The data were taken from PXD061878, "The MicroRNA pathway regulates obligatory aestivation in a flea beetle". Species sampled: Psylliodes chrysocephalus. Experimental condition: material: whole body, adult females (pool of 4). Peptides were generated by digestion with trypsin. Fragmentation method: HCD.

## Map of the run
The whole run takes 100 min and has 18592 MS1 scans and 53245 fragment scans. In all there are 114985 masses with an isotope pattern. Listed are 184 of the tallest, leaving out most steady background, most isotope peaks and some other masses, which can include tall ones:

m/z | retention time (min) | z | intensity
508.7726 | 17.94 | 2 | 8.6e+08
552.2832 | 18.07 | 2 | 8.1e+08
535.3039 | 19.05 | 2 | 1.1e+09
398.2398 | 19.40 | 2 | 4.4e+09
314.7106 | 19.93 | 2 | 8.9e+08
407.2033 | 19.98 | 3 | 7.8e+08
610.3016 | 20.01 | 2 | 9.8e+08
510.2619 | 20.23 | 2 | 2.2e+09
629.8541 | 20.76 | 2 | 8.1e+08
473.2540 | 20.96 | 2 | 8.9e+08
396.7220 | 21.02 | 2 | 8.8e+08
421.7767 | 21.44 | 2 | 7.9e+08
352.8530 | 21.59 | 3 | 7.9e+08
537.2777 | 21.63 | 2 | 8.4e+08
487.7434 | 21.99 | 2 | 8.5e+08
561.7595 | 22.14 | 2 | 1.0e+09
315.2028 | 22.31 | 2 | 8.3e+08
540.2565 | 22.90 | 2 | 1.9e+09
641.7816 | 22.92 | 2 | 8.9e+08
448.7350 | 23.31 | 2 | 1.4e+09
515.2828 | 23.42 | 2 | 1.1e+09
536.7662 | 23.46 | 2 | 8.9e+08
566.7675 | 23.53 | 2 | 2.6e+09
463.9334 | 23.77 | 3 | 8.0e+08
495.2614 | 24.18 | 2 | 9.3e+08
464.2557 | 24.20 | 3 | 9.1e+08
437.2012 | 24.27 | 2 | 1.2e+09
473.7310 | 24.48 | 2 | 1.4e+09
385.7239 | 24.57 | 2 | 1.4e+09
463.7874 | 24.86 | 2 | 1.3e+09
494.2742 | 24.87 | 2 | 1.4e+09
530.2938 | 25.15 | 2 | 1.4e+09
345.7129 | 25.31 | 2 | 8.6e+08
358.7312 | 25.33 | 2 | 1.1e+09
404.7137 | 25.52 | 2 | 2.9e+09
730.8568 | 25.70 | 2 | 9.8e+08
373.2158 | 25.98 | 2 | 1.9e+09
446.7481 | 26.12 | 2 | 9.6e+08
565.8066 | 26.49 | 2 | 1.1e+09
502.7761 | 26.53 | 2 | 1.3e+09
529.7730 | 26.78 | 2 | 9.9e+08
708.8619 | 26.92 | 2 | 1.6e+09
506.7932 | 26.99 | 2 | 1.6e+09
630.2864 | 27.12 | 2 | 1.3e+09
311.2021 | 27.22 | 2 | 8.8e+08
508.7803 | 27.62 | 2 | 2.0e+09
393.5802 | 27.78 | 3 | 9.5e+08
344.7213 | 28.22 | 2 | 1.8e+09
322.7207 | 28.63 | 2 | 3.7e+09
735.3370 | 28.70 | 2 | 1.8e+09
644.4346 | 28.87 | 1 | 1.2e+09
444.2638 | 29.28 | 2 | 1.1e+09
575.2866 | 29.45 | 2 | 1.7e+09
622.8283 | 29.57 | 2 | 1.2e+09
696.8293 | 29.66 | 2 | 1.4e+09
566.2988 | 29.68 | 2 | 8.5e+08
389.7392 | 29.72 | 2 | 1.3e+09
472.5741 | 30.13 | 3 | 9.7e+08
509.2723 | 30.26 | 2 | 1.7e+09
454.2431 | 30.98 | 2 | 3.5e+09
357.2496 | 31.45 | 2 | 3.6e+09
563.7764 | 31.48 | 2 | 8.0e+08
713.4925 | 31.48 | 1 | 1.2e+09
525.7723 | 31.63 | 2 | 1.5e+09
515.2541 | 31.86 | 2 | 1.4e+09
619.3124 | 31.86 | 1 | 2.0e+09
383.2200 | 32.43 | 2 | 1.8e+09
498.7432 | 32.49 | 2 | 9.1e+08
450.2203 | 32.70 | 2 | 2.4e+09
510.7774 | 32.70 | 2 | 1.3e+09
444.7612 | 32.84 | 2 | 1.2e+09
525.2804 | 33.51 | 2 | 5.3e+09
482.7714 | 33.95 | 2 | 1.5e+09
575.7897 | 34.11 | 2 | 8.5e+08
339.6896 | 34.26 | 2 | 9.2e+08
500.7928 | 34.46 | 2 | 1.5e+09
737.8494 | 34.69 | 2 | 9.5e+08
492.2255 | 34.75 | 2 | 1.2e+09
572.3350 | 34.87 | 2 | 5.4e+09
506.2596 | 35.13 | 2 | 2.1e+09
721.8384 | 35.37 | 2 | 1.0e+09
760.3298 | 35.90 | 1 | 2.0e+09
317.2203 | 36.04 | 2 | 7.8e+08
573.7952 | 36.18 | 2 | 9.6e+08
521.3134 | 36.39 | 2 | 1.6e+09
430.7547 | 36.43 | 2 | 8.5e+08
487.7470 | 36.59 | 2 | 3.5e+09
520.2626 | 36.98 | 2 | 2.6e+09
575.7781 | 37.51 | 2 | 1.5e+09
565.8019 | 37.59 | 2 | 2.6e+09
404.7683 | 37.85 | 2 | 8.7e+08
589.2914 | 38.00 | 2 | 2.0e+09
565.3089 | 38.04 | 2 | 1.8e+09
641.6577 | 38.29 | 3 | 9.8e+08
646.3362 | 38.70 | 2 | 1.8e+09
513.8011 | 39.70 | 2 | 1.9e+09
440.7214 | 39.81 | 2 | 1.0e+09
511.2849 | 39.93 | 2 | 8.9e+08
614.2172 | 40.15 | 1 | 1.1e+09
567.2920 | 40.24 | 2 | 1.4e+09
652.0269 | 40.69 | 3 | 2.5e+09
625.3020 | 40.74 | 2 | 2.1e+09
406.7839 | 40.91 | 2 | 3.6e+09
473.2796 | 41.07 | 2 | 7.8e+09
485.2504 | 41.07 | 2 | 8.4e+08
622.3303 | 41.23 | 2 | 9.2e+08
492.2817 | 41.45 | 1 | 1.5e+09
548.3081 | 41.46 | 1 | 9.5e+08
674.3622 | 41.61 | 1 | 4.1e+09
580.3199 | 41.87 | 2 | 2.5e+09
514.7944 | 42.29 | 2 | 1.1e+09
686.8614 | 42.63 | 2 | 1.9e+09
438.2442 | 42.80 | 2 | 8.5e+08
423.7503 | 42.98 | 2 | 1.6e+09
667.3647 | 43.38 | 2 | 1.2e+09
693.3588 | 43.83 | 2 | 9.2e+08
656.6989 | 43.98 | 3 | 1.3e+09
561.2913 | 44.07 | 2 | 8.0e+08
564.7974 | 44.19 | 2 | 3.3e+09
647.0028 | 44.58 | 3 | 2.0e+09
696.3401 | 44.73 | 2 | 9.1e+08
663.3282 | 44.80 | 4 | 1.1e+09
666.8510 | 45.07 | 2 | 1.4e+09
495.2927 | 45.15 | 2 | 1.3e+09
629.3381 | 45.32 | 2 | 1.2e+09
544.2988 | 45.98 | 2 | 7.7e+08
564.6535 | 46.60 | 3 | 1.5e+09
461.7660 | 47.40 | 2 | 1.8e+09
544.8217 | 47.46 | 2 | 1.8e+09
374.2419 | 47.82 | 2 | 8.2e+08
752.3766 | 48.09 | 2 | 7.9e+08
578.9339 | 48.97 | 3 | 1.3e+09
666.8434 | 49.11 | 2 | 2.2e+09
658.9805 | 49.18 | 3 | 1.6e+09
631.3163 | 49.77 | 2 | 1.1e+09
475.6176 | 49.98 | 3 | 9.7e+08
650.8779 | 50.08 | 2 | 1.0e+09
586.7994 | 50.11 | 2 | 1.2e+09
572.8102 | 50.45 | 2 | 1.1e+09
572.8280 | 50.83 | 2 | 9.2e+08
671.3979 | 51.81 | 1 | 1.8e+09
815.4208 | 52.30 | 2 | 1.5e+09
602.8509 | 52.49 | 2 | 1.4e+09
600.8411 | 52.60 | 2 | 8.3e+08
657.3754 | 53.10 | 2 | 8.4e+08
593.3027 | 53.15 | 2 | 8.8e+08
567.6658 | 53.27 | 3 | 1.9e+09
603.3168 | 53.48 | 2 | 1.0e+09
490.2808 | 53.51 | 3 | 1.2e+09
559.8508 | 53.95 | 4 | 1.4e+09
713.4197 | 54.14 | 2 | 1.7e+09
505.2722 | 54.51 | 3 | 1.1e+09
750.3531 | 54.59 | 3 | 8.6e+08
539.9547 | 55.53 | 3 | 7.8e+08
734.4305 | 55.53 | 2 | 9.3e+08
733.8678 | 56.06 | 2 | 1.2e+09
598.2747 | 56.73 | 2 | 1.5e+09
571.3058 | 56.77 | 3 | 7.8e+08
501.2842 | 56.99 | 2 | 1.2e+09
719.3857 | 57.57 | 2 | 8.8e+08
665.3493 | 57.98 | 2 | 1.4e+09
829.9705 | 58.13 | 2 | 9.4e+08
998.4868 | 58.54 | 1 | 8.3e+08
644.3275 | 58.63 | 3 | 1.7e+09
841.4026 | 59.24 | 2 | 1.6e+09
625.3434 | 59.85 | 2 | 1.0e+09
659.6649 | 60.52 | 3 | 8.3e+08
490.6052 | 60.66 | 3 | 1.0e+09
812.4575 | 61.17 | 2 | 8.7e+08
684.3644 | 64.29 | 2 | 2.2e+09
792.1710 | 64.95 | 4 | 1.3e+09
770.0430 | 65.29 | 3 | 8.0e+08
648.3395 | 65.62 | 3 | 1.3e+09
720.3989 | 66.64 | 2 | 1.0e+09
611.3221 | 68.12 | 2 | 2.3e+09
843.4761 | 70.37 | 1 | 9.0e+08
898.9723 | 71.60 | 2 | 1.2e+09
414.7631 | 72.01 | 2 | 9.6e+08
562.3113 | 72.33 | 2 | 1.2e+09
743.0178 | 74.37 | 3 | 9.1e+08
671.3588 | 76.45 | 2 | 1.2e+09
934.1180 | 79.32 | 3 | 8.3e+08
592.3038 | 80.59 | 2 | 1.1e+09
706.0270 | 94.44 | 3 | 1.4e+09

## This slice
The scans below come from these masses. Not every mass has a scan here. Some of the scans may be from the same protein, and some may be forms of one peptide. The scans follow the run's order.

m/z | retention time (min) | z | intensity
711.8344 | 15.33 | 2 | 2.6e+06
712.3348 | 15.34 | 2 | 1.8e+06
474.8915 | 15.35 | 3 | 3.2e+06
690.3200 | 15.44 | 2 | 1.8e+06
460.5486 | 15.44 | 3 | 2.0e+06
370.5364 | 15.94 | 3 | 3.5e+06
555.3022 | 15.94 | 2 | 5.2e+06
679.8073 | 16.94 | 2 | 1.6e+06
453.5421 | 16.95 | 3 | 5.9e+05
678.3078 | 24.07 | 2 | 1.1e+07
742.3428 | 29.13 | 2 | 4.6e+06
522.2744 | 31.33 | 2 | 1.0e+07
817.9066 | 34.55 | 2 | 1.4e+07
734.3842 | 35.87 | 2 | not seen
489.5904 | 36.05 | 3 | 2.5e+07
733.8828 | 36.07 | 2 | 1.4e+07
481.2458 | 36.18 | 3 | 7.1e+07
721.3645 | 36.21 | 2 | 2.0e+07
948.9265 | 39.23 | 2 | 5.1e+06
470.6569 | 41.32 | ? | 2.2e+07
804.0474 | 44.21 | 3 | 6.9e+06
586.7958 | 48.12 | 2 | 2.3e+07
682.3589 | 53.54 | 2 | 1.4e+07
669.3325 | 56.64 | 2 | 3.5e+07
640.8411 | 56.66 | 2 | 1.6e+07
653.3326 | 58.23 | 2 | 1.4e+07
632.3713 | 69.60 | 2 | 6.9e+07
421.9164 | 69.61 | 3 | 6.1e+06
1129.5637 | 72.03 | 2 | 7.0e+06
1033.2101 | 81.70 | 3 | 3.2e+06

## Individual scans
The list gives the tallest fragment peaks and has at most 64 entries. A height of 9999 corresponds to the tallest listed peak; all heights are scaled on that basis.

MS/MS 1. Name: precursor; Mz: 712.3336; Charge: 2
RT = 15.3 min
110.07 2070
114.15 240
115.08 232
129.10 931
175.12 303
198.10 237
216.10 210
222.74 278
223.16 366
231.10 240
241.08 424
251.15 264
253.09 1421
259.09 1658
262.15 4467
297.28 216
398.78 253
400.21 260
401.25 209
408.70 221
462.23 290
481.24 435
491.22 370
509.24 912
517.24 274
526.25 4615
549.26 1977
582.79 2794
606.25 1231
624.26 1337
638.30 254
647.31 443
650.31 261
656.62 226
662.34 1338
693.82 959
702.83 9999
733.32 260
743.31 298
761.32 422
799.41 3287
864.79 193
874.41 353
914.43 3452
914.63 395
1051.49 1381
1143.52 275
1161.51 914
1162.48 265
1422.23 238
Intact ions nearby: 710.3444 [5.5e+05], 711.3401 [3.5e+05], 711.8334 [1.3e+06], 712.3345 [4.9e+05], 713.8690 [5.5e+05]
Candidate: EEIHDHLSAESR selected as M+1
Posterior probability: 0.99
Source protein: Obscurin (PSYICH_LOCUS8494, A0A9P0GFX6)
Ion assignments:
m/z 175.12: y1
m/z 262.15: y2
m/z 462.23: y4
m/z 549.26: y5
m/z 662.34: y6
m/z 799.41: y7
m/z 400.21: y7++
m/z 914.43: y8
m/z 1051.49: y9
m/z 526.25: y9++
m/z 582.79: y10++
m/z 647.31: y11++
m/z 259.09: b2
m/z 509.24: b4
m/z 624.26: b5
m/z 761.32: b6
m/z 874.41: b7
m/z 1161.51: b10
m/z 517.24: y9-H2O++
m/z 638.30: y11-H2O++
m/z 241.08: b2-H2O
m/z 491.22: b4-H2O
m/z 606.25: b5-H2O
m/z 743.31: b6-H2O
m/z 1143.52: b10-H2O
m/z 231.10: a2
m/z 481.24: a4
m/z 733.32: a6
m/z 702.83: precursor-H2O++
m/z 223.16: internal IH-CO
m/z 251.15: internal IH
m/z 253.09: internal HD
m/z 110.07: Imm-H

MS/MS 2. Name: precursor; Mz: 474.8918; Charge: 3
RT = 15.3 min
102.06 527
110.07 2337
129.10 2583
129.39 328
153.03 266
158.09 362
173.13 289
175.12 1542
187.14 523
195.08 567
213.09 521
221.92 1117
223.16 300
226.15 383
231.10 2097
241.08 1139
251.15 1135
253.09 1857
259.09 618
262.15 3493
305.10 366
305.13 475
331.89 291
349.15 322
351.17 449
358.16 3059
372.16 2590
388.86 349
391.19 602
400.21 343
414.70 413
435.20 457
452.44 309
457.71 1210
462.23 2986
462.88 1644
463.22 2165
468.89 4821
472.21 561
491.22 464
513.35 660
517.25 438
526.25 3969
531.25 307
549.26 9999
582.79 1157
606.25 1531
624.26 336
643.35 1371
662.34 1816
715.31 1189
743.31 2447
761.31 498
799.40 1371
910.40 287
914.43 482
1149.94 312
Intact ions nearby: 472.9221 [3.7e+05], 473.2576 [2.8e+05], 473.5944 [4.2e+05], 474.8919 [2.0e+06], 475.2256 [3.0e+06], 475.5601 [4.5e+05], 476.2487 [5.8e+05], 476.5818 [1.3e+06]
Candidate: EEIHDHLSAESR
Posterior probability: 0.99
Source protein: Obscurin (PSYICH_LOCUS8494, A0A9P0GFX6)
Ion assignments:
m/z 175.12: y1
m/z 262.15: y2
m/z 391.19: y3
m/z 462.23: y4
m/z 549.26: y5
m/z 662.34: y6
m/z 799.40: y7
m/z 400.21: y7++
m/z 914.43: y8
m/z 457.71: y8++
m/z 526.25: y9++
m/z 351.17: y9+++
m/z 582.79: y10++
m/z 388.86: y10+++
m/z 259.09: b2
m/z 624.26: b5
m/z 761.31: b6
m/z 158.09: y1-NH3
m/z 531.25: y5-H2O
m/z 517.25: y9-H2O++
m/z 241.08: b2-H2O
m/z 491.22: b4-H2O
m/z 606.25: b5-H2O
m/z 743.31: b6-H2O
m/z 372.16: b6-H2O++
m/z 472.21: b8-H2O++
m/z 102.06: a1
m/z 231.10: a2
m/z 468.89: precursor-H2O+++
m/z 223.16: internal IH-CO
m/z 251.15: internal IH
m/z 253.09: internal HD
m/z 110.07: Imm-H

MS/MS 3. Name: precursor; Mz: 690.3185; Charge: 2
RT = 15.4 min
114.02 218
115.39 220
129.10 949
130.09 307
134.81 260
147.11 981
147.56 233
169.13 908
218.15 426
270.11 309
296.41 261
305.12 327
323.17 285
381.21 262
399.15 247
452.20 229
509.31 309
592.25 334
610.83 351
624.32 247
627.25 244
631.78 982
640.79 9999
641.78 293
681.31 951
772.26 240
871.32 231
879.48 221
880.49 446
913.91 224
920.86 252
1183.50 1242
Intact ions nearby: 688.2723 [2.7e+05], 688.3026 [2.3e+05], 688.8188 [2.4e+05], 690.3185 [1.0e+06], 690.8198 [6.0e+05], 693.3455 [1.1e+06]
Candidate: VPGDEEEDKYAK
Posterior probability: 0.99
Source protein: Obscurin (PSYICH_LOCUS8494, A0A9P0GFX6)
Ion assignments:
m/z 147.11: y1
m/z 218.15: y2
m/z 381.21: y3
m/z 509.31: y4
m/z 624.32: y5
m/z 1183.50: y10
m/z 592.25: y10++
m/z 640.79: y11++
m/z 627.25: b6
m/z 871.32: b8
m/z 129.10: y1-H2O
m/z 130.09: y1-NH3
m/z 631.78: y11-H2O++
m/z 169.13: a2
m/z 681.31: precursor-H2O++
m/z 270.11: internal PGD

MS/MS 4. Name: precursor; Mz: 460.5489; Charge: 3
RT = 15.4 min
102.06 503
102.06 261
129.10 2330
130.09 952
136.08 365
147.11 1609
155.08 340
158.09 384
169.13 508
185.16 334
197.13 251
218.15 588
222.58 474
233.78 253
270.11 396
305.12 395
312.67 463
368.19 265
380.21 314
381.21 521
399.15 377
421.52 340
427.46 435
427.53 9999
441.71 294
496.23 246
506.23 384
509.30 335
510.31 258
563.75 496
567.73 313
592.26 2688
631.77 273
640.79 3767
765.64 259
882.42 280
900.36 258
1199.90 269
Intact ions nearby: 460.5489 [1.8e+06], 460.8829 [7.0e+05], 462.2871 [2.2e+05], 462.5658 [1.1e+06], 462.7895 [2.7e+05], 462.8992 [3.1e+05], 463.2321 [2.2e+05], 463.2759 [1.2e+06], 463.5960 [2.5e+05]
Same neutral mass as scan 3, in a different charge state and at about the same time. Recurring here: scan 3's y1, y2, y3, y4, y10++ and y11++.
Candidate: VPGDEEEDKYAK
Posterior probability: 0.99
Source protein: Obscurin (PSYICH_LOCUS8494, A0A9P0GFX6)
Ion assignments:
m/z 147.11: y1
m/z 218.15: y2
m/z 381.21: y3
m/z 509.30: y4
m/z 312.67: y5++
m/z 882.42: y7
m/z 441.71: y7++
m/z 506.23: y8++
m/z 563.75: y9++
m/z 592.26: y10++
m/z 640.79: y11++
m/z 427.53: y11+++
m/z 197.13: b2
m/z 129.10: y1-H2O
m/z 130.09: y1-NH3
m/z 368.19: y6-H2O++
m/z 169.13: a2
m/z 155.08: internal PG
m/z 270.11: internal PGD
m/z 399.15: internal PGDE
m/z 102.06: Imm-E
m/z 136.08: Imm-Y

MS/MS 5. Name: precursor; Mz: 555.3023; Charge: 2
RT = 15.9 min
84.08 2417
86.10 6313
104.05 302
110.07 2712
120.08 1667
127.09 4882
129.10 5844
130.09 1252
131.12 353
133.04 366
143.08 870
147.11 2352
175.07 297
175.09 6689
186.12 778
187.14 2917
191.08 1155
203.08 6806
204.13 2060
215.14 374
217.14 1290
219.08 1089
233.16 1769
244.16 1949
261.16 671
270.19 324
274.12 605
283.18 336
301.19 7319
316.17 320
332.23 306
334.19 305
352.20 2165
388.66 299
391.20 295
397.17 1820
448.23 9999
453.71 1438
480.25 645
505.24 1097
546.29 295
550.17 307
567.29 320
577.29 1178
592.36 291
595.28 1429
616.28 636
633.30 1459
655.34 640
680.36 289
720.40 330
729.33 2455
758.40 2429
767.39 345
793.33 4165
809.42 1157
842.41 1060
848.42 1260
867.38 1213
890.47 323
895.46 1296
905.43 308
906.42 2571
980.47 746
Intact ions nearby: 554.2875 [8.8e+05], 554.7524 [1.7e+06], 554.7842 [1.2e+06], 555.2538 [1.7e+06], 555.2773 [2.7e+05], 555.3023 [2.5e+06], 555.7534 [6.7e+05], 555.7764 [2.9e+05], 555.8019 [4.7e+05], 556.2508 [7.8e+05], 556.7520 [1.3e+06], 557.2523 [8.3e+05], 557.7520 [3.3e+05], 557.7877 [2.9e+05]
Candidate: TIHGASIEPGK
Posterior probability: 0.99
Source protein: Obscurin (PSYICH_LOCUS8494, A0A9P0GFX6)
Ion assignments:
m/z 147.11: y1
m/z 204.13: y2
m/z 301.19: y3
m/z 758.40: y8
m/z 895.46: y9
m/z 448.23: y9++
m/z 215.14: b2
m/z 352.20: b3
m/z 480.25: b5
m/z 567.29: b6
m/z 809.42: b8
m/z 129.10: y1-H2O
m/z 130.09: y1-NH3
m/z 186.12: y2-H2O
m/z 283.18: y3-H2O
m/z 334.19: b3-H2O
m/z 187.14: a2
m/z 84.08: Imm-K-NH3
m/z 86.10: Imm-L/I
m/z 110.07: Imm-H

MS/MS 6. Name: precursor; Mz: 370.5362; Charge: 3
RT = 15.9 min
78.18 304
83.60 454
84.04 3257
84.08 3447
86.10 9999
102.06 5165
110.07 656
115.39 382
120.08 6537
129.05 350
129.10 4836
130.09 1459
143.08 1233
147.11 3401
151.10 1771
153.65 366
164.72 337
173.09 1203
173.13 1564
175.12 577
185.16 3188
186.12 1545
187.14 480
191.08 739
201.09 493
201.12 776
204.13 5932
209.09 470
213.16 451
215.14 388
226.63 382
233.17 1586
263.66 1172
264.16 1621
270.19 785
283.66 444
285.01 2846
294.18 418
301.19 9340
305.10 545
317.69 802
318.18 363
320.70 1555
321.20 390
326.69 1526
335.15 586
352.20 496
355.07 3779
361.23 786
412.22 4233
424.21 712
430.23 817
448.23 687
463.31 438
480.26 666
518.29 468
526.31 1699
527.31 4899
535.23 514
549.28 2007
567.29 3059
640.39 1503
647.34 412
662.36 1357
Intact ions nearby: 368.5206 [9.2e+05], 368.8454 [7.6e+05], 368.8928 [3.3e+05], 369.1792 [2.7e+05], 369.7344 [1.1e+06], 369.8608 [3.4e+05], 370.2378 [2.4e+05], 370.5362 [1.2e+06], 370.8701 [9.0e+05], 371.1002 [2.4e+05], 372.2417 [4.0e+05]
The same neutral mass as scan 5, at another charge and at about the same time. Shared peaks include that scan's b2, b3, b5, b6, y1, y2, y3 and y9++.
Candidate: TIHGASIEPGK
Posterior probability: 0.99
Source protein: Obscurin (PSYICH_LOCUS8494, A0A9P0GFX6)
Ion assignments:
m/z 147.11: y1
m/z 204.13: y2
m/z 301.19: y3
m/z 151.10: y3++
m/z 430.23: y4
m/z 448.23: y9++
m/z 215.14: b2
m/z 352.20: b3
m/z 480.26: b5
m/z 567.29: b6
m/z 129.10: y1-H2O
m/z 130.09: y1-NH3
m/z 186.12: y2-H2O
m/z 412.22: y4-H2O
m/z 549.28: b6-H2O
m/z 662.36: b7-H2O
m/z 187.14: a2
m/z 173.13: internal SI-CO
m/z 201.12: internal SI
m/z 84.04: Imm-E-H2O
m/z 84.08: Imm-K-NH3
m/z 86.10: Imm-L/I
m/z 102.06: Imm-E
m/z 110.07: Imm-H

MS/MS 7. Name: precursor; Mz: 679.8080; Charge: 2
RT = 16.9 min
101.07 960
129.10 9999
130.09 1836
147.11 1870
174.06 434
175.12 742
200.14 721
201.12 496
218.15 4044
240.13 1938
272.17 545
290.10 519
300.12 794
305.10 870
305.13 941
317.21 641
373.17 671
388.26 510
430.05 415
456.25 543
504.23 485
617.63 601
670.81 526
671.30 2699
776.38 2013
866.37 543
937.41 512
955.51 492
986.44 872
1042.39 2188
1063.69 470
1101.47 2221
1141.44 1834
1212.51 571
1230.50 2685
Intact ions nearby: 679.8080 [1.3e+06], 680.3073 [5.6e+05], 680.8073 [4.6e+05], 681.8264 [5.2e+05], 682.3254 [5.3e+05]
Candidate: KEDSGMYC[+57.0215]AVAK
Posterior probability: 0.99
Source protein: Obscurin (PSYICH_LOCUS8494, A0A9P0GFX6)
Ion assignments:
m/z 147.11: y1
m/z 218.15: y2
m/z 317.21: y3
m/z 388.26: y4
m/z 986.44: y9
m/z 1101.47: y10
m/z 1230.50: y11
m/z 373.17: b3
m/z 1042.39: b9
m/z 1141.44: b10
m/z 1212.51: b11
m/z 129.10: y1-H2O
m/z 130.09: y1-NH3
m/z 200.14: y2-H2O
m/z 201.12: y2-NH3
m/z 240.13: b2-H2O
m/z 670.81: precursor-H2O++
m/z 671.30: precursor-NH3++

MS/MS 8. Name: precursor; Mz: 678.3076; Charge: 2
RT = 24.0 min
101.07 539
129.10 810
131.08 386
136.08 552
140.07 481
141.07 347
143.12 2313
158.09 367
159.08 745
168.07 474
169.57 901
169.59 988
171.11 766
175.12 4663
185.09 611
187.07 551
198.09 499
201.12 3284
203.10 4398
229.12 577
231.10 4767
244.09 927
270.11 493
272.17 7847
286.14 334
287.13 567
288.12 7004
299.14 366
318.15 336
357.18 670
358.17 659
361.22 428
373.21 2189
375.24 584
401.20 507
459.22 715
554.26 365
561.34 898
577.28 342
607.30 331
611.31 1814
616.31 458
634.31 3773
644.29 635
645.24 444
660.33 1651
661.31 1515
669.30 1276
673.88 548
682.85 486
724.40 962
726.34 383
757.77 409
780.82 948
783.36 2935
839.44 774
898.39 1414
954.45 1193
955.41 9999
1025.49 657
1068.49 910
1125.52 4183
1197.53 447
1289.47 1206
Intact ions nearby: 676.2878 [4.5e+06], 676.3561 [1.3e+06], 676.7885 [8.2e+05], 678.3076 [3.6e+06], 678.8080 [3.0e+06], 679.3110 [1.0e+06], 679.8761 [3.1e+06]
Candidate: TEGIGDGDSYSVR
Posterior probability: 0.99
Source protein: Obscurin (PSYICH_LOCUS8494, A0A9P0GFX6)
Ion assignments:
m/z 175.12: y1
m/z 361.22: y3
m/z 611.31: y5
m/z 726.34: y6
m/z 783.36: y7
m/z 898.39: y8
m/z 955.41: y9
m/z 1068.49: y10
m/z 1125.52: y11
m/z 231.10: b2
m/z 288.12: b3
m/z 401.20: b4
m/z 158.09: y1-NH3
m/z 554.26: y11-H2O++
m/z 270.11: b3-H2O
m/z 203.10: a2
m/z 373.21: a4
m/z 669.30: precursor-H2O++
m/z 143.12: internal GI-CO
m/z 159.08: internal EG-CO
m/z 171.11: internal GI
m/z 187.07: internal EG
m/z 286.14: internal IGD
m/z 357.18: internal EGIG
m/z 136.08: Imm-Y

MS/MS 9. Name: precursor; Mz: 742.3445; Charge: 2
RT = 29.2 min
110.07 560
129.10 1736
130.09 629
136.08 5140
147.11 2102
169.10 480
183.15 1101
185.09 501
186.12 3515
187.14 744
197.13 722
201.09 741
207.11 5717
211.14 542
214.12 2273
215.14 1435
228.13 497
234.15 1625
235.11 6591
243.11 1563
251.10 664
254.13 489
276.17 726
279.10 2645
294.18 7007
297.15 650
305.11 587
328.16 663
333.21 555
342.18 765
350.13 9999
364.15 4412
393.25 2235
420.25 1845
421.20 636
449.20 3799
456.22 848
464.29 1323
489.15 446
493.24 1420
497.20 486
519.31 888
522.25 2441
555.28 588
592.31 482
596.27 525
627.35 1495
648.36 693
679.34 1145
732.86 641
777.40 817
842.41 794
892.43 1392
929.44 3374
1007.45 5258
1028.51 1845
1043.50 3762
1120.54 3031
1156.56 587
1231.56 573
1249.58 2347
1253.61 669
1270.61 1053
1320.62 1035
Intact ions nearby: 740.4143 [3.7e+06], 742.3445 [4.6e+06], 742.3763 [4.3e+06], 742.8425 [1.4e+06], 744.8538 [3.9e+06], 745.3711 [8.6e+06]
Candidate: YAEIDDEEVSSVK
Posterior probability: 0.99
Source protein: Obscurin (PSYICH_LOCUS8494, A0A9P0GFX6)
Ion assignments:
m/z 147.11: y1
m/z 333.21: y3
m/z 420.25: y4
m/z 519.31: y5
m/z 648.36: y6
m/z 777.40: y7
m/z 892.43: y8
m/z 1007.45: y9
m/z 1120.54: y10
m/z 1249.58: y11
m/z 1320.62: y12
m/z 235.11: b2
m/z 364.15: b3
m/z 129.10: y1-H2O
m/z 130.09: y1-NH3
m/z 1231.56: y11-H2O
m/z 207.11: a2
m/z 489.15: internal DDEE
m/z 136.08: Imm-Y
Likely interfering peptide: NVNQVSYSVGAMSK, charge 2, m/z 742.37; its peaks: b2 214.12, y2 234.15, b3 328.16, b4 456.22, y5 493.24, y7 679.34, y8 842.41, y9 929.44, y10 1028.51, y12 1270.61

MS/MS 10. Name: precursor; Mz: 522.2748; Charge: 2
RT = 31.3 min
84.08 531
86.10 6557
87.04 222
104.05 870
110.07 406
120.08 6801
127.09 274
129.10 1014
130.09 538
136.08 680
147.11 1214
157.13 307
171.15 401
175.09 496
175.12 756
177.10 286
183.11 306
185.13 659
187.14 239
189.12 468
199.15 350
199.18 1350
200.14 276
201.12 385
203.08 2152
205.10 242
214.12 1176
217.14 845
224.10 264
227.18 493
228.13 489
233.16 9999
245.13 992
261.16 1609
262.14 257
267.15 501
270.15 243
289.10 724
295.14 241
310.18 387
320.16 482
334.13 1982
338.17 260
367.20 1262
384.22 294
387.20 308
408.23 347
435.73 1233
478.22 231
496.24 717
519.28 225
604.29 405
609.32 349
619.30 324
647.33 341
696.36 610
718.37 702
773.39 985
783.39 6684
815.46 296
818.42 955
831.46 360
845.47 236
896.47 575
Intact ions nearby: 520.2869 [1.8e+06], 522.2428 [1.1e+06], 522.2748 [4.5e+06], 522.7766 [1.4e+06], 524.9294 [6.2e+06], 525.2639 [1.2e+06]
Candidate: FISSIEGYK
Posterior probability: 0.99
Source protein: Obscurin (PSYICH_LOCUS8494, A0A9P0GFX6)
Ion assignments:
m/z 147.11: y1
m/z 310.18: y2
m/z 367.20: y3
m/z 496.24: y4
m/z 609.32: y5
m/z 696.36: y6
m/z 783.39: y7
m/z 896.47: y8
m/z 261.16: b2
m/z 129.10: y1-H2O
m/z 130.09: y1-NH3
m/z 233.16: a2
m/z 183.11: internal IS-H2O
m/z 201.12: internal IS
m/z 84.08: Imm-K-NH3
m/z 86.10: Imm-L/I
m/z 120.08: Imm-F
m/z 136.08: Imm-Y

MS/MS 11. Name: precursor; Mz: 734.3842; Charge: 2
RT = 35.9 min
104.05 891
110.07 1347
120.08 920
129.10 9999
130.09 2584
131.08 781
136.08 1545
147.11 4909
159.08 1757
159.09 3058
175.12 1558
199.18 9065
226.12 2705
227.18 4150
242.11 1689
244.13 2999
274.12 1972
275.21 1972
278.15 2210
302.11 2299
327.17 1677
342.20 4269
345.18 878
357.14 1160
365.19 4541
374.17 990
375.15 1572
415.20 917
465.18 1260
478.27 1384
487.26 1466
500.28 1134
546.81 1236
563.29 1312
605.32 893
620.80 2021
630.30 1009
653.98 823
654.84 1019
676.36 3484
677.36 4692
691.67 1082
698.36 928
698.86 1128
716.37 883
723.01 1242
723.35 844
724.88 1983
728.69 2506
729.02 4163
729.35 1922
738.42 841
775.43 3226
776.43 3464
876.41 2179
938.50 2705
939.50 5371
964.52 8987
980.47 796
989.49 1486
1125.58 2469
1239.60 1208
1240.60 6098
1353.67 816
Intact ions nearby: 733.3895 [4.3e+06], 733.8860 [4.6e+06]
Candidate: ASTDKPEFLISMK selected as M+1
Posterior probability: 0.99
Source protein: Obscurin (PSYICH_LOCUS8494, A0A9P0GFX6)
Ion assignments:
m/z 147.11: y1
m/z 278.15: y2
m/z 365.19: y3
m/z 478.27: y4
m/z 738.42: y6
m/z 964.52: y8
m/z 546.81: y9++
m/z 654.84: y11++
m/z 698.36: y12++
m/z 159.08: b2
m/z 375.15: b4
m/z 729.35: b7
m/z 876.41: b8
m/z 989.49: b9
m/z 129.10: y1-H2O
m/z 130.09: y1-NH3
m/z 242.11: b3-H2O
m/z 357.14: b4-H2O
m/z 131.08: a2
m/z 724.88: precursor-H2O++
m/z 327.17: internal TDK-H2O
m/z 345.18: internal TDK
m/z 374.17: internal PEF
m/z 487.26: internal PEFL
m/z 104.05: Imm-M
m/z 120.08: Imm-F
m/z 698.86: y12++ 13C

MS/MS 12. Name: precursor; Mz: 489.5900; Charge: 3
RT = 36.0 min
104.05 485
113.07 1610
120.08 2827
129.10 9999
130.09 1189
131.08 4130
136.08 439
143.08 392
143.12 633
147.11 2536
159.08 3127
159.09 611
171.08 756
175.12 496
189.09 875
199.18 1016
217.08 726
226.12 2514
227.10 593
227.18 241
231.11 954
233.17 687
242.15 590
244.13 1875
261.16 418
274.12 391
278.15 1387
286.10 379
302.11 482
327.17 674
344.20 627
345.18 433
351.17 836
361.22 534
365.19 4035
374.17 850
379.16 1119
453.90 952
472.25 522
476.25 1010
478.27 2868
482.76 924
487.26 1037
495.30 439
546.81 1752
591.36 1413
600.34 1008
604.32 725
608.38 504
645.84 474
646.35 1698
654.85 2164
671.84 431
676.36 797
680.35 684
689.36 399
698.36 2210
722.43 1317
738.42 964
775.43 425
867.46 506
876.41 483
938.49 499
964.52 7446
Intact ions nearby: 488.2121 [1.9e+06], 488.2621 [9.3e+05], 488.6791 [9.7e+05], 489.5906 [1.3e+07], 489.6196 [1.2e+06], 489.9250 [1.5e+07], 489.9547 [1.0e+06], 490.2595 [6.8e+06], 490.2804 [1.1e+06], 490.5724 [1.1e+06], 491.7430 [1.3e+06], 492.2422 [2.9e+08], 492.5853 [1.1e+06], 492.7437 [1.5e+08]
Candidate: ASTDKPEFLISMK
Posterior probability: 0.99
Source protein: Obscurin (PSYICH_LOCUS8494, A0A9P0GFX6)
Ion assignments:
m/z 147.11: y1
m/z 278.15: y2
m/z 365.19: y3
m/z 478.27: y4
m/z 591.36: y5
m/z 738.42: y6
m/z 964.52: y8
m/z 482.76: y8++
m/z 546.81: y9++
m/z 604.32: y10++
m/z 654.85: y11++
m/z 698.36: y12++
m/z 159.08: b2
m/z 876.41: b8
m/z 129.10: y1-H2O
m/z 130.09: y1-NH3
m/z 645.84: y11-H2O++
m/z 689.36: y12-H2O++
m/z 131.08: a2
m/z 171.08: internal ST-H2O
m/z 189.09: internal ST
m/z 199.18: internal LI-CO
m/z 217.08: internal TD
m/z 227.10: internal PE
m/z 227.18: internal LI
m/z 233.17: internal FL-CO
m/z 244.13: internal DK
m/z 261.16: internal FL
m/z 327.17: internal TDK-H2O
m/z 345.18: internal TDK
m/z 374.17: internal PEF
m/z 487.26: internal PEFL
m/z 600.34: internal PEFLI
m/z 104.05: Imm-M
m/z 120.08: Imm-F

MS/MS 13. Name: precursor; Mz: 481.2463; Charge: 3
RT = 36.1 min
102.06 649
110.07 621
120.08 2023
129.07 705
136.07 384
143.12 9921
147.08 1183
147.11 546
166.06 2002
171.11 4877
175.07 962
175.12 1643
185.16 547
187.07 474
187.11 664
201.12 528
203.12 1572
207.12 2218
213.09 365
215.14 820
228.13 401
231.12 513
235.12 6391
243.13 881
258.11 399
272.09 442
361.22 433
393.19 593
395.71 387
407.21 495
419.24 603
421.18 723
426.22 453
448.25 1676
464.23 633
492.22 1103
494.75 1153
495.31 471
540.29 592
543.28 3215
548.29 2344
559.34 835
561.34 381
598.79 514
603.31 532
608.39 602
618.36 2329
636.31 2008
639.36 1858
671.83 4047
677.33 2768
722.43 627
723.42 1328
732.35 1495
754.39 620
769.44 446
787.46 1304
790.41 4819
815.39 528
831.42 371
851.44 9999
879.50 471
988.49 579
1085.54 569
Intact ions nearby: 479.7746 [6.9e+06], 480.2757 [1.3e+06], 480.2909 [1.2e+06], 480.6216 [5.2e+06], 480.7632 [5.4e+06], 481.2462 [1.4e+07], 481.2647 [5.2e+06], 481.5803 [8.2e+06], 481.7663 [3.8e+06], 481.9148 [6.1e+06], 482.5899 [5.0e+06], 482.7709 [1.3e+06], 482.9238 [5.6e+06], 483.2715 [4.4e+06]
Candidate: VAGEPHPDVAFFR
Posterior probability: 0.99
Source protein: Obscurin (PSYICH_LOCUS8494, A0A9P0GFX6)
Ion assignments:
m/z 175.12: y1
m/z 540.29: y4
m/z 639.36: y5
m/z 754.39: y6
m/z 851.44: y7
m/z 426.22: y7++
m/z 988.49: y8
m/z 494.75: y8++
m/z 1085.54: y9
m/z 543.28: y9++
m/z 636.31: y11++
m/z 671.83: y12++
m/z 171.11: b2
m/z 228.13: b3
m/z 598.79: y10-H2O++
m/z 393.19: b8-H2O++
m/z 143.12: a2
m/z 129.07: internal AG
m/z 187.07: internal GE
m/z 207.12: internal PH-CO
m/z 213.09: internal PD
m/z 235.12: internal PH
m/z 258.11: internal AGE
m/z 421.18: internal GEPH
m/z 677.33: internal PDVAFF
m/z 102.06: Imm-E
m/z 110.07: Imm-H
m/z 120.08: Imm-F

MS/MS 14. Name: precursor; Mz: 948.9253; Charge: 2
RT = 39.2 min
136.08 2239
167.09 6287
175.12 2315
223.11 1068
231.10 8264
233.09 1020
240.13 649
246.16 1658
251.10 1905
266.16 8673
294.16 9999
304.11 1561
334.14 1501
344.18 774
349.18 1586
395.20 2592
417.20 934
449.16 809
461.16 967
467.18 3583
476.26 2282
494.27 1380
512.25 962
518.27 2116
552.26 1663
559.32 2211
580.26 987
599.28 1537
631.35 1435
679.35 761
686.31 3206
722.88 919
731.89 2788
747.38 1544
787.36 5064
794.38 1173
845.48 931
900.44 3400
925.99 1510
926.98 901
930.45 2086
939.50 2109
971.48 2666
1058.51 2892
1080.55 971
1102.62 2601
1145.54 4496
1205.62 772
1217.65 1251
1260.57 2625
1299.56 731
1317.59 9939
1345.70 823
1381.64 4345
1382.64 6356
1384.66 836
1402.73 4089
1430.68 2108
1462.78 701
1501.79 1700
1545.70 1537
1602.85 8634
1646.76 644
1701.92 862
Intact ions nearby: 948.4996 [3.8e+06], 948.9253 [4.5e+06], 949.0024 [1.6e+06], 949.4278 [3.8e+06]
Candidate: YSTDLGDSSALTSSYSSR
Posterior probability: 0.99
Source protein: Obscurin (PSYICH_LOCUS8494, A0A9P0GFX6)
Ion assignments:
m/z 175.12: y1
m/z 349.18: y3
m/z 512.25: y4
m/z 599.28: y5
m/z 686.31: y6
m/z 787.36: y7
m/z 900.44: y8
m/z 971.48: y9
m/z 1058.51: y10
m/z 1145.54: y11
m/z 1260.57: y12
m/z 1317.59: y13
m/z 1430.68: y14
m/z 1545.70: y15
m/z 1646.76: y16
m/z 251.10: b2
m/z 467.18: b4
m/z 580.26: b5
m/z 233.09: b2-H2O
m/z 334.14: b3-H2O
m/z 449.16: b4-H2O
m/z 223.11: a2
m/z 552.26: a5
m/z 304.11: internal STD
m/z 417.20: internal STDL
m/z 136.08: Imm-Y

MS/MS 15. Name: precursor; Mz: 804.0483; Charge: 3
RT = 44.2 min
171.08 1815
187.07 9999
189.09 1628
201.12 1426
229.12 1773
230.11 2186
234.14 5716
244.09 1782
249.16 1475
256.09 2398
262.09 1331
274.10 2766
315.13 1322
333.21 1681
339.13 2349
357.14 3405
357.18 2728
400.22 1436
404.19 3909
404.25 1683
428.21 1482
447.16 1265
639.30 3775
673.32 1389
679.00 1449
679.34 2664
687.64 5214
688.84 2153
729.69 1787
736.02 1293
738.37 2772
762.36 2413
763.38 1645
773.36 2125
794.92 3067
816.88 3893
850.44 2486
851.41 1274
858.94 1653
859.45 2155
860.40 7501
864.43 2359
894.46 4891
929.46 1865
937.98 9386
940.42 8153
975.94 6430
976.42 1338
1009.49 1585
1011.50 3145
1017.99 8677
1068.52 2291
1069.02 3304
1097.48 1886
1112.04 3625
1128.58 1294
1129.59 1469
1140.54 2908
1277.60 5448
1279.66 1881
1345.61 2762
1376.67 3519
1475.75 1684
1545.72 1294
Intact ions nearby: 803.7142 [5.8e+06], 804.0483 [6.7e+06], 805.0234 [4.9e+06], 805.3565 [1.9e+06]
Candidate: GESTC[+57.0215]SAQLVVHEFTTEEAVSK selected as M+1
Posterior probability: 0.99
Source protein: Obscurin (PSYICH_LOCUS8494, A0A9P0GFX6)
Ion assignments:
m/z 234.14: y2
m/z 333.21: y3
m/z 404.25: y4
m/z 763.38: y7
m/z 864.43: y8
m/z 1011.50: y9
m/z 1140.54: y10
m/z 1277.60: y11
m/z 639.30: y11++
m/z 1376.67: y12
m/z 688.84: y12++
m/z 1475.75: y13
m/z 738.37: y13++
m/z 794.92: y14++
m/z 858.94: y15++
m/z 894.46: y16++
m/z 937.98: y17++
m/z 1017.99: y18++
m/z 1068.52: y19++
m/z 1112.04: y20++
m/z 187.07: b2
m/z 274.10: b3
m/z 773.36: b14++
m/z 850.44: y15-NH3++
m/z 929.46: y17-NH3++
m/z 1009.49: y18-NH3++
m/z 256.09: b3-H2O
m/z 357.14: b4-H2O
m/z 171.08: internal ST-H2O
m/z 189.09: internal ST
m/z 262.09: internal TC[+57.0215]
m/z 400.22: internal SAQL
m/z 447.16: internal C[+57.0215]SAQ
m/z 859.45: y15++ 13C
m/z 1069.02: y19++ 13C

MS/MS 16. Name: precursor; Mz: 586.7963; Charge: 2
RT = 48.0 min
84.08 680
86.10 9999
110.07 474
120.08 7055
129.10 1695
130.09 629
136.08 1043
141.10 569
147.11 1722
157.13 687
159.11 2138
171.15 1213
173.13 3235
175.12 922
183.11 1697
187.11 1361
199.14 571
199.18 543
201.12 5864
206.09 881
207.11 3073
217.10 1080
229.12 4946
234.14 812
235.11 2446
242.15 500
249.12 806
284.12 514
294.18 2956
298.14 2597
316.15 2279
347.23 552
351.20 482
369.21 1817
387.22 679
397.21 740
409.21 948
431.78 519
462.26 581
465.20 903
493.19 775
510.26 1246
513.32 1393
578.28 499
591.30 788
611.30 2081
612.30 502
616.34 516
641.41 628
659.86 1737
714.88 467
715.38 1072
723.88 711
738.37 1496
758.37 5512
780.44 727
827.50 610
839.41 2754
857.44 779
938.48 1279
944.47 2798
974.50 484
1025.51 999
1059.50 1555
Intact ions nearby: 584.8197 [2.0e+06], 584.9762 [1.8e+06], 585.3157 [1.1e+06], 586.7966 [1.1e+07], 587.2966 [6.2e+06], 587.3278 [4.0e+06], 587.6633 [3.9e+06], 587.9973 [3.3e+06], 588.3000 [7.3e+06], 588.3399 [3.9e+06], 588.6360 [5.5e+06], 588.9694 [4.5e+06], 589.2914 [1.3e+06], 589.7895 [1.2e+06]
Candidate: FSVTFEDISK
Posterior probability: 0.99
Source protein: Obscurin (PSYICH_LOCUS8494, A0A9P0GFX6)
Ion assignments:
m/z 147.11: y1
m/z 234.14: y2
m/z 347.23: y3
m/z 462.26: y4
m/z 591.30: y5
m/z 738.37: y6
m/z 839.41: y7
m/z 938.48: y8
m/z 1025.51: y9
m/z 235.11: b2
m/z 129.10: y1-H2O
m/z 130.09: y1-NH3
m/z 217.10: b2-H2O
m/z 207.11: a2
m/z 578.28: precursor-NH3++
m/z 298.14: internal DIS-H2O
m/z 316.15: internal DIS
m/z 493.19: internal TFED
m/z 84.08: Imm-K-NH3
m/z 86.10: Imm-L/I
m/z 120.08: Imm-F

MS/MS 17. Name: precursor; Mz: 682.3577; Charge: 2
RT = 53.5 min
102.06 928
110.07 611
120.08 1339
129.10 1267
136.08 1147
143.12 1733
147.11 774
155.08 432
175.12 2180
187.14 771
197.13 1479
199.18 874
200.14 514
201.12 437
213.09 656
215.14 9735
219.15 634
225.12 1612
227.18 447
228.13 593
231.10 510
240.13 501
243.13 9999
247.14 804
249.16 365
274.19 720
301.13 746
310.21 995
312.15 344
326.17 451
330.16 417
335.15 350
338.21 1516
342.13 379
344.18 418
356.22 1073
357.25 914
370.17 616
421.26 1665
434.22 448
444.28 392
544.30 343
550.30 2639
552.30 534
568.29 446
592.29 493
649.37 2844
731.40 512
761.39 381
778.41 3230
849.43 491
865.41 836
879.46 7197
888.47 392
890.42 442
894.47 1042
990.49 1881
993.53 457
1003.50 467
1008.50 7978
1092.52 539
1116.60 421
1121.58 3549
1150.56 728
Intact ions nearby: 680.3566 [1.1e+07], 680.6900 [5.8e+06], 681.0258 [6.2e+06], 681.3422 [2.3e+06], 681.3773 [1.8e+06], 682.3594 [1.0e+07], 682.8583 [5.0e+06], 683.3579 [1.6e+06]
Candidate: ELIETEVEFVR
Posterior probability: 0.99
Source protein: a variant or close relative of Obscurin (PSYICH_LOCUS8494, A0A9P0GFX6)
Ion assignments:
m/z 175.12: y1
m/z 274.19: y2
m/z 421.26: y3
m/z 550.30: y4
m/z 649.37: y5
m/z 778.41: y6
m/z 879.46: y7
m/z 1008.50: y8
m/z 1121.58: y9
m/z 243.13: b2
m/z 356.22: b3
m/z 761.39: y6-NH3
m/z 990.49: y8-H2O
m/z 552.30: y9-H2O++
m/z 225.12: b2-H2O
m/z 338.21: b3-H2O
m/z 568.29: b5-H2O
m/z 102.06: a1
m/z 215.14: a2
m/z 199.18: internal LI-CO
m/z 213.09: internal ET-H2O
m/z 219.15: internal FV-CO
m/z 227.18: internal LI
m/z 231.10: internal ET
m/z 247.14: internal FV
m/z 312.15: internal TEV-H2O
m/z 326.17: internal IET-H2O
m/z 330.16: internal TEV
m/z 344.18: internal IET
m/z 120.08: Imm-F

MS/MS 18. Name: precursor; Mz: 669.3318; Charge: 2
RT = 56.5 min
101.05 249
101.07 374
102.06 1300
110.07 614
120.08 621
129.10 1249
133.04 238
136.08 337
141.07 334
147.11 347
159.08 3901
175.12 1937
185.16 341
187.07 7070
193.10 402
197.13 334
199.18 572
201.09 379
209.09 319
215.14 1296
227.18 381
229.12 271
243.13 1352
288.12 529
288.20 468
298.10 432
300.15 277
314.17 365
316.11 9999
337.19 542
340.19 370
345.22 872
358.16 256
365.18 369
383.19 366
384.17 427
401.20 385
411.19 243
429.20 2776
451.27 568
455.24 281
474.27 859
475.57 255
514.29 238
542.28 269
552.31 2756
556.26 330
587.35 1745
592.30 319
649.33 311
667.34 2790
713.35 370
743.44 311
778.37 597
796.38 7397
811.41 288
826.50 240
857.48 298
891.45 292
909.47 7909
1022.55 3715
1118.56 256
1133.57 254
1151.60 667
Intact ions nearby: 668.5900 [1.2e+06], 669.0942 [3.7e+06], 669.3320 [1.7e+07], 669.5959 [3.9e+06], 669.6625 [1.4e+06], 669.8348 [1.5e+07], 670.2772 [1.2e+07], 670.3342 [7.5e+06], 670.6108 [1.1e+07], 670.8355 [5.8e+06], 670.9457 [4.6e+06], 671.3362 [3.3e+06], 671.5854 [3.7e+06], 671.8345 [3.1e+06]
Candidate: DAELLEDTYLR
Posterior probability: 0.99
Source protein: Obscurin (PSYICH_LOCUS8494, A0A9P0GFX6)
Ion assignments:
m/z 175.12: y1
m/z 288.20: y2
m/z 451.27: y3
m/z 552.31: y4
m/z 667.34: y5
m/z 796.38: y6
m/z 909.47: y7
m/z 455.24: y7++
m/z 1022.55: y8
m/z 1151.60: y9
m/z 187.07: b2
m/z 316.11: b3
m/z 429.20: b4
m/z 542.28: b5
m/z 649.33: y5-H2O
m/z 778.37: y6-H2O
m/z 891.45: y7-H2O
m/z 298.10: b3-H2O
m/z 411.19: b4-H2O
m/z 159.08: a2
m/z 288.12: a3
m/z 401.20: a4
m/z 514.29: a5
m/z 199.18: internal LL-CO
m/z 201.09: internal AE
m/z 215.14: internal EL-CO
m/z 227.18: internal LL
m/z 243.13: internal EL
m/z 314.17: internal AEL
m/z 358.16: internal LED
m/z 102.06: Imm-E
m/z 136.08: Imm-Y

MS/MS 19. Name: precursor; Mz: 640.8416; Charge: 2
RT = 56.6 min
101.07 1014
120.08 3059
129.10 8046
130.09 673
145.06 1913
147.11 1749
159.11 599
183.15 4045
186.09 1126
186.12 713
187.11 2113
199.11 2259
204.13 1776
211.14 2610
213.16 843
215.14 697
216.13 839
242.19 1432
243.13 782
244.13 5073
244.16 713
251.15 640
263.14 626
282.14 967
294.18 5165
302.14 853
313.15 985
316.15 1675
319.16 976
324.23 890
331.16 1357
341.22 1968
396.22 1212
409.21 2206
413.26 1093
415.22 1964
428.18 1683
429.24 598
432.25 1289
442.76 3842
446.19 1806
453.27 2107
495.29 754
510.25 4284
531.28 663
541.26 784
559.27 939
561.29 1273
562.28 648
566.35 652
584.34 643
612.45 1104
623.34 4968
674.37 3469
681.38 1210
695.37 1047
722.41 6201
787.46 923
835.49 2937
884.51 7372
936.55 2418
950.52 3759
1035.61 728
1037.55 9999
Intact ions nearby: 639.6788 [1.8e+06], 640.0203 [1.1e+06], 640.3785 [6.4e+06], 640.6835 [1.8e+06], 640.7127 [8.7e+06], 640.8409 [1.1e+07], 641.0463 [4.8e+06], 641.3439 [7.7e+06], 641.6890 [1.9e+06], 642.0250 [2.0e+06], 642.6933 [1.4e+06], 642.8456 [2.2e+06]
Candidate: SGVSDIVLTDFK
Posterior probability: 0.99
Source protein: Obscurin (PSYICH_LOCUS8494, A0A9P0GFX6)
Ion assignments:
m/z 147.11: y1
m/z 294.18: y2
m/z 409.21: y3
m/z 510.25: y4
m/z 623.34: y5
m/z 722.41: y6
m/z 835.49: y7
m/z 950.52: y8
m/z 1037.55: y9
m/z 145.06: b2
m/z 244.13: b3
m/z 331.16: b4
m/z 446.19: b5
m/z 559.27: b6
m/z 129.10: y1-H2O
m/z 130.09: y1-NH3
m/z 313.15: b4-H2O
m/z 428.18: b5-H2O
m/z 541.26: b6-H2O
m/z 216.13: a3
m/z 531.28: a6
m/z 159.11: internal VS-CO
m/z 187.11: internal VS
m/z 213.16: internal IV
m/z 215.14: internal LT
m/z 302.14: internal VSD
m/z 316.15: internal SDI
m/z 415.22: internal VSDI
m/z 429.24: internal VLTD
m/z 120.08: Imm-F

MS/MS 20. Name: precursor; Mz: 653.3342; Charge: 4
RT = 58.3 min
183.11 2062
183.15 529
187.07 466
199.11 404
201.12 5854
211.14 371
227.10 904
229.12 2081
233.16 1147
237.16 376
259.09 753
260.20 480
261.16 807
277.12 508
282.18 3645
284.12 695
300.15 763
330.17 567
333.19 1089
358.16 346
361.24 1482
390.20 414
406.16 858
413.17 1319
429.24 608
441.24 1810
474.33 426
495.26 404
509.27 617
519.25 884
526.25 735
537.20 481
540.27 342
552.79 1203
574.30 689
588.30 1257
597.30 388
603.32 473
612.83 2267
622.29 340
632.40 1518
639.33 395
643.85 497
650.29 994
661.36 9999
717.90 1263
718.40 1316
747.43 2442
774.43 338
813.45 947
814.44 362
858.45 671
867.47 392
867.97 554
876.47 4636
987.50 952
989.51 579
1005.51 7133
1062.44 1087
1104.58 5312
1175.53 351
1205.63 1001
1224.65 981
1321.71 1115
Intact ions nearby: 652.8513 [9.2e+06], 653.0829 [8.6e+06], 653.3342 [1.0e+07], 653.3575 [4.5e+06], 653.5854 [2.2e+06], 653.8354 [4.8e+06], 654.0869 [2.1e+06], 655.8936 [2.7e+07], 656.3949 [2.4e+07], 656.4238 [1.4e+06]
Candidate: IFEEMPEGEILPPGEKPVFHWK selected as M+1
Posterior probability: 0.99
Source protein: Obscurin (PSYICH_LOCUS8494, A0A9P0GFX6)
Ion assignments:
m/z 333.19: y2
m/z 813.45: y6
m/z 1224.65: y10
m/z 612.83: y10++
m/z 1321.71: y11
m/z 661.36: y11++
m/z 441.24: y11+++
m/z 717.90: y12++
m/z 774.43: y13++
m/z 867.47: y15++
m/z 261.16: b2
m/z 390.20: b3
m/z 519.25: b4
m/z 650.29: b5
m/z 1062.44: b9
m/z 1175.53: b10
m/z 858.45: y15-H2O++
m/z 233.16: a2
m/z 622.29: a5
m/z 284.12: internal PEG
m/z 300.15: internal GEI
m/z 406.16: internal FEE
m/z 413.17: internal PEGE
m/z 509.27: internal PPGEK
m/z 526.25: internal PEGEI
m/z 537.20: internal FEEM
m/z 639.33: internal PEGEIL
m/z 718.40: y12++ 13C
m/z 867.97: y15++ 13C

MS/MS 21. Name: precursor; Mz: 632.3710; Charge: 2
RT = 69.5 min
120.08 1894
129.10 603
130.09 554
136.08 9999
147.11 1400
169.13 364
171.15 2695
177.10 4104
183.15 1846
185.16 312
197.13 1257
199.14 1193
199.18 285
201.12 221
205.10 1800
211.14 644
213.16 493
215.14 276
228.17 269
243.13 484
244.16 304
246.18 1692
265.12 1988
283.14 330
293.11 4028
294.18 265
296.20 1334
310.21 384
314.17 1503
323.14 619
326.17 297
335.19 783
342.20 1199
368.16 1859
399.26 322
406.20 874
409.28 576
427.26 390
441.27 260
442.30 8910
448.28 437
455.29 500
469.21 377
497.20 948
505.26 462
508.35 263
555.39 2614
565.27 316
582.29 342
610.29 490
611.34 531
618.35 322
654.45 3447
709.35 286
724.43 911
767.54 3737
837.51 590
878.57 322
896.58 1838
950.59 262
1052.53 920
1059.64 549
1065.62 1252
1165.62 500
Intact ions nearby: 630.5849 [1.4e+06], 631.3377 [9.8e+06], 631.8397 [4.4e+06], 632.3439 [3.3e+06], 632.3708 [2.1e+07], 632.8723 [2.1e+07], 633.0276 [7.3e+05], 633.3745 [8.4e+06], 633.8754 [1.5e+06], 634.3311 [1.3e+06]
Candidate: GFYELVIPVVK
Posterior probability: 0.99
Source protein: Obscurin (PSYICH_LOCUS8494, A0A9P0GFX6)
Ion assignments:
m/z 147.11: y1
m/z 246.18: y2
m/z 442.30: y4
m/z 555.39: y5
m/z 654.45: y6
m/z 767.54: y7
m/z 896.58: y8
m/z 1059.64: y9
m/z 205.10: b2
m/z 368.16: b3
m/z 497.20: b4
m/z 610.29: b5
m/z 709.35: b6
m/z 129.10: y1-H2O
m/z 130.09: y1-NH3
m/z 228.17: y2-H2O
m/z 878.57: y8-H2O
m/z 177.10: a2
m/z 469.21: a4
m/z 582.29: a5
m/z 169.13: internal PV-CO
m/z 171.15: internal VV-CO
m/z 183.15: internal IP-CO
m/z 185.16: internal LV-CO
m/z 197.13: internal PV
m/z 199.14: internal VV
m/z 211.14: internal IP
m/z 213.16: internal LV
m/z 215.14: internal EL-CO
m/z 243.13: internal EL
m/z 265.12: internal YE-CO
m/z 293.11: internal YE
m/z 296.20: internal PVV
m/z 310.21: internal VIP
m/z 342.20: internal ELV
m/z 406.20: internal YEL
m/z 409.28: internal VIPV
m/z 455.29: internal ELVI
m/z 505.26: internal YELV
m/z 120.08: Imm-F
m/z 136.08: Imm-Y

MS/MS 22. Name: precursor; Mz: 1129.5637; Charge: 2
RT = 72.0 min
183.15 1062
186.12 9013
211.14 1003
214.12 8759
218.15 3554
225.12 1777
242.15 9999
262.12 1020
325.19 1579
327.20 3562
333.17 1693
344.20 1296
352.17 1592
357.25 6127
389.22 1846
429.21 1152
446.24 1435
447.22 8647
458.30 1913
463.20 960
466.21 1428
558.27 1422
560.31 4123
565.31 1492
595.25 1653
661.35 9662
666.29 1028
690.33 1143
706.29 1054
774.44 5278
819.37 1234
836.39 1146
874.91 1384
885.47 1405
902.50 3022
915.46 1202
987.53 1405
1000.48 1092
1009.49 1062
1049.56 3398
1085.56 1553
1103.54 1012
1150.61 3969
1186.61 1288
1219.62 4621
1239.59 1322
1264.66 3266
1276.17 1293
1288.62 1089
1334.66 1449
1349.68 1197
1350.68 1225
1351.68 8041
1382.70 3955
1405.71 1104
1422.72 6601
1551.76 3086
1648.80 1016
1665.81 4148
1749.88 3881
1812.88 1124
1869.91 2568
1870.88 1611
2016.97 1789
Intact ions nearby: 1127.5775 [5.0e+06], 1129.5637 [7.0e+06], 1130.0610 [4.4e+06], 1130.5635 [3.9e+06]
Candidate: LQFGFNEASNTFQLTINDAK
Posterior probability: 0.99
Source protein: Obscurin (PSYICH_LOCUS8494, A0A9P0GFX6)
Ion assignments:
m/z 218.15: y2
m/z 333.17: y3
m/z 447.22: y4
m/z 560.31: y5
m/z 661.35: y6
m/z 774.44: y7
m/z 902.50: y8
m/z 1049.56: y9
m/z 1150.61: y10
m/z 1264.66: y11
m/z 1351.68: y12
m/z 1422.72: y13
m/z 1551.76: y14
m/z 1665.81: y15
m/z 1812.88: y16
m/z 1869.91: y17
m/z 2016.97: y18
m/z 242.15: b2
m/z 389.22: b3
m/z 446.24: b4
m/z 836.39: b7
m/z 885.47: y8-NH3
m/z 1334.66: y12-NH3
m/z 1405.71: y13-NH3
m/z 1648.80: y15-NH3
m/z 1000.48: y18-NH3++
m/z 225.12: b2-NH3
m/z 429.21: b4-NH3
m/z 690.33: b6-NH3
m/z 819.37: b7-NH3
m/z 262.12: internal FN
m/z 352.17: internal FGF
m/z 466.21: internal FGFN

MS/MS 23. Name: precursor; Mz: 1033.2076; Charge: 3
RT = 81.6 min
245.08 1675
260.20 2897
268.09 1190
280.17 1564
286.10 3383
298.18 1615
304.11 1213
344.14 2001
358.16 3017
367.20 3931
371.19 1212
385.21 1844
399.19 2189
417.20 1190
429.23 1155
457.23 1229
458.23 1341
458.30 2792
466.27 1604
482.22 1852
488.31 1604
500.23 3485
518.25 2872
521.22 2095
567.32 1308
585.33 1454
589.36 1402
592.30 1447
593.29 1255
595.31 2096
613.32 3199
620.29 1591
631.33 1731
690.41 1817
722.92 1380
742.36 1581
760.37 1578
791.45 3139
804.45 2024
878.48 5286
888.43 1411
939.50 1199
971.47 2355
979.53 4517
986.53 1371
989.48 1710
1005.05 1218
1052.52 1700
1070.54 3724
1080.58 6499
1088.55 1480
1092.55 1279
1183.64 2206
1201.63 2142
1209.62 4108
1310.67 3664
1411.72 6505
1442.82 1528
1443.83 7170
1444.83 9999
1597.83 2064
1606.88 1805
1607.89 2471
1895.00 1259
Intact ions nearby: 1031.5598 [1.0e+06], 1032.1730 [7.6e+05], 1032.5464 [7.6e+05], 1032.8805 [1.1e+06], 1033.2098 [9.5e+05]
Candidate: DSTLTLEQTVLPTVSVTTETTSTTTDILK selected as M+2
Posterior probability: 0.99
Source protein: Obscurin (PSYICH_LOCUS8494, A0A9P0GFX6)
Ion assignments:
m/z 260.20: y2
m/z 488.31: y4
m/z 589.36: y5
m/z 690.41: y6
m/z 791.45: y7
m/z 878.48: y8
m/z 979.53: y9
m/z 1080.58: y10
m/z 1209.62: y11
m/z 1310.67: y12
m/z 1411.72: y13
m/z 1597.83: y15
m/z 1895.00: y18
m/z 304.11: b3
m/z 417.20: b4
m/z 518.25: b5
m/z 631.33: b6
m/z 760.37: b7
m/z 888.43: b8
m/z 989.48: b9
m/z 1088.55: b10
m/z 1201.63: b11
m/z 286.10: b3-H2O
m/z 399.19: b4-H2O
m/z 500.23: b5-H2O
m/z 613.32: b6-H2O
m/z 742.36: b7-H2O
m/z 971.47: b9-H2O
m/z 1070.54: b10-H2O
m/z 280.17: internal PTV-H2O
m/z 298.18: internal PTV
m/z 371.19: internal LEQ
m/z 385.21: internal PTVS
m/z 585.33: internal PTVSVT

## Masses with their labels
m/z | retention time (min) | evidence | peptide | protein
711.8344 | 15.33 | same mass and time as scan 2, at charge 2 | EEIHDHLSAESR | Obscurin (A0A9P0GFX6)
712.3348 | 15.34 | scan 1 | EEIHDHLSAESR selected as M+1 | Obscurin (A0A9P0GFX6)
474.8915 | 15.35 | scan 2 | EEIHDHLSAESR | Obscurin (A0A9P0GFX6)
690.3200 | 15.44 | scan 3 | VPGDEEEDKYAK | Obscurin (A0A9P0GFX6)
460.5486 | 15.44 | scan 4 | VPGDEEEDKYAK | Obscurin (A0A9P0GFX6)
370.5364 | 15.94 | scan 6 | TIHGASIEPGK | Obscurin (A0A9P0GFX6)
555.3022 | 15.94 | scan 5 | TIHGASIEPGK | Obscurin (A0A9P0GFX6)
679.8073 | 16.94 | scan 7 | KEDSGMYC[+57.0215]AVAK | Obscurin (A0A9P0GFX6)
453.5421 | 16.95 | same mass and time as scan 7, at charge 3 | KEDSGMYC[+57.0215]AVAK | Obscurin (A0A9P0GFX6)
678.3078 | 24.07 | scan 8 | TEGIGDGDSYSVR | Obscurin (A0A9P0GFX6)
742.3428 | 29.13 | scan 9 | YAEIDDEEVSSVK | Obscurin (A0A9P0GFX6)
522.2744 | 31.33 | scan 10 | FISSIEGYK | Obscurin (A0A9P0GFX6)
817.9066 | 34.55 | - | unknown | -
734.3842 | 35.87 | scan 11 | ASTDKPEFLISMK selected as M+1 | Obscurin (A0A9P0GFX6)
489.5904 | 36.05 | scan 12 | ASTDKPEFLISMK | Obscurin (A0A9P0GFX6)
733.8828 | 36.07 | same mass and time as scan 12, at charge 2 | ASTDKPEFLISMK | Obscurin (A0A9P0GFX6)
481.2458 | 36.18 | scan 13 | VAGEPHPDVAFFR | Obscurin (A0A9P0GFX6)
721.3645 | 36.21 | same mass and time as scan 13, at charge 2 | VAGEPHPDVAFFR | Obscurin (A0A9P0GFX6)
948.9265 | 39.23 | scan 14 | YSTDLGDSSALTSSYSSR | Obscurin (A0A9P0GFX6)
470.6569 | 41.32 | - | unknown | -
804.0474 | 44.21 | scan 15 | GESTC[+57.0215]SAQLVVHEFTTEEAVSK selected as M+1 | Obscurin (A0A9P0GFX6)
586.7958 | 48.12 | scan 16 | FSVTFEDISK | Obscurin (A0A9P0GFX6)
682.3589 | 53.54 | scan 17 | ELIETEVEFVR | a variant or close relative of Obscurin (A0A9P0GFX6)
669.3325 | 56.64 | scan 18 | DAELLEDTYLR | Obscurin (A0A9P0GFX6)
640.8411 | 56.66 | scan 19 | SGVSDIVLTDFK | Obscurin (A0A9P0GFX6)
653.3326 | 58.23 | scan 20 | IFEEMPEGEILPPGEKPVFHWK selected as M+1 | Obscurin (A0A9P0GFX6)
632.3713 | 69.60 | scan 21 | GFYELVIPVVK | Obscurin (A0A9P0GFX6)
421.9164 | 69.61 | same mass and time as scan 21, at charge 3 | GFYELVIPVVK | Obscurin (A0A9P0GFX6)
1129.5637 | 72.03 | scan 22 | LQFGFNEASNTFQLTINDAK | Obscurin (A0A9P0GFX6)
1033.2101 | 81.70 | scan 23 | DSTLTLEQTVLPTVSVTTETTSTTTDILK selected as M+2 | Obscurin (A0A9P0GFX6)

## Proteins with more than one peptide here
- Scans 1, 2, 3, 4, 5, 6, 7, 8, 9, 10, 11, 12, 13, 14, 15, 16, 17, 18, 19, 20, 21, 22 and 23: 19 peptides of Obscurin (PSYICH_LOCUS8494, A0A9P0GFX6) or of its close relatives.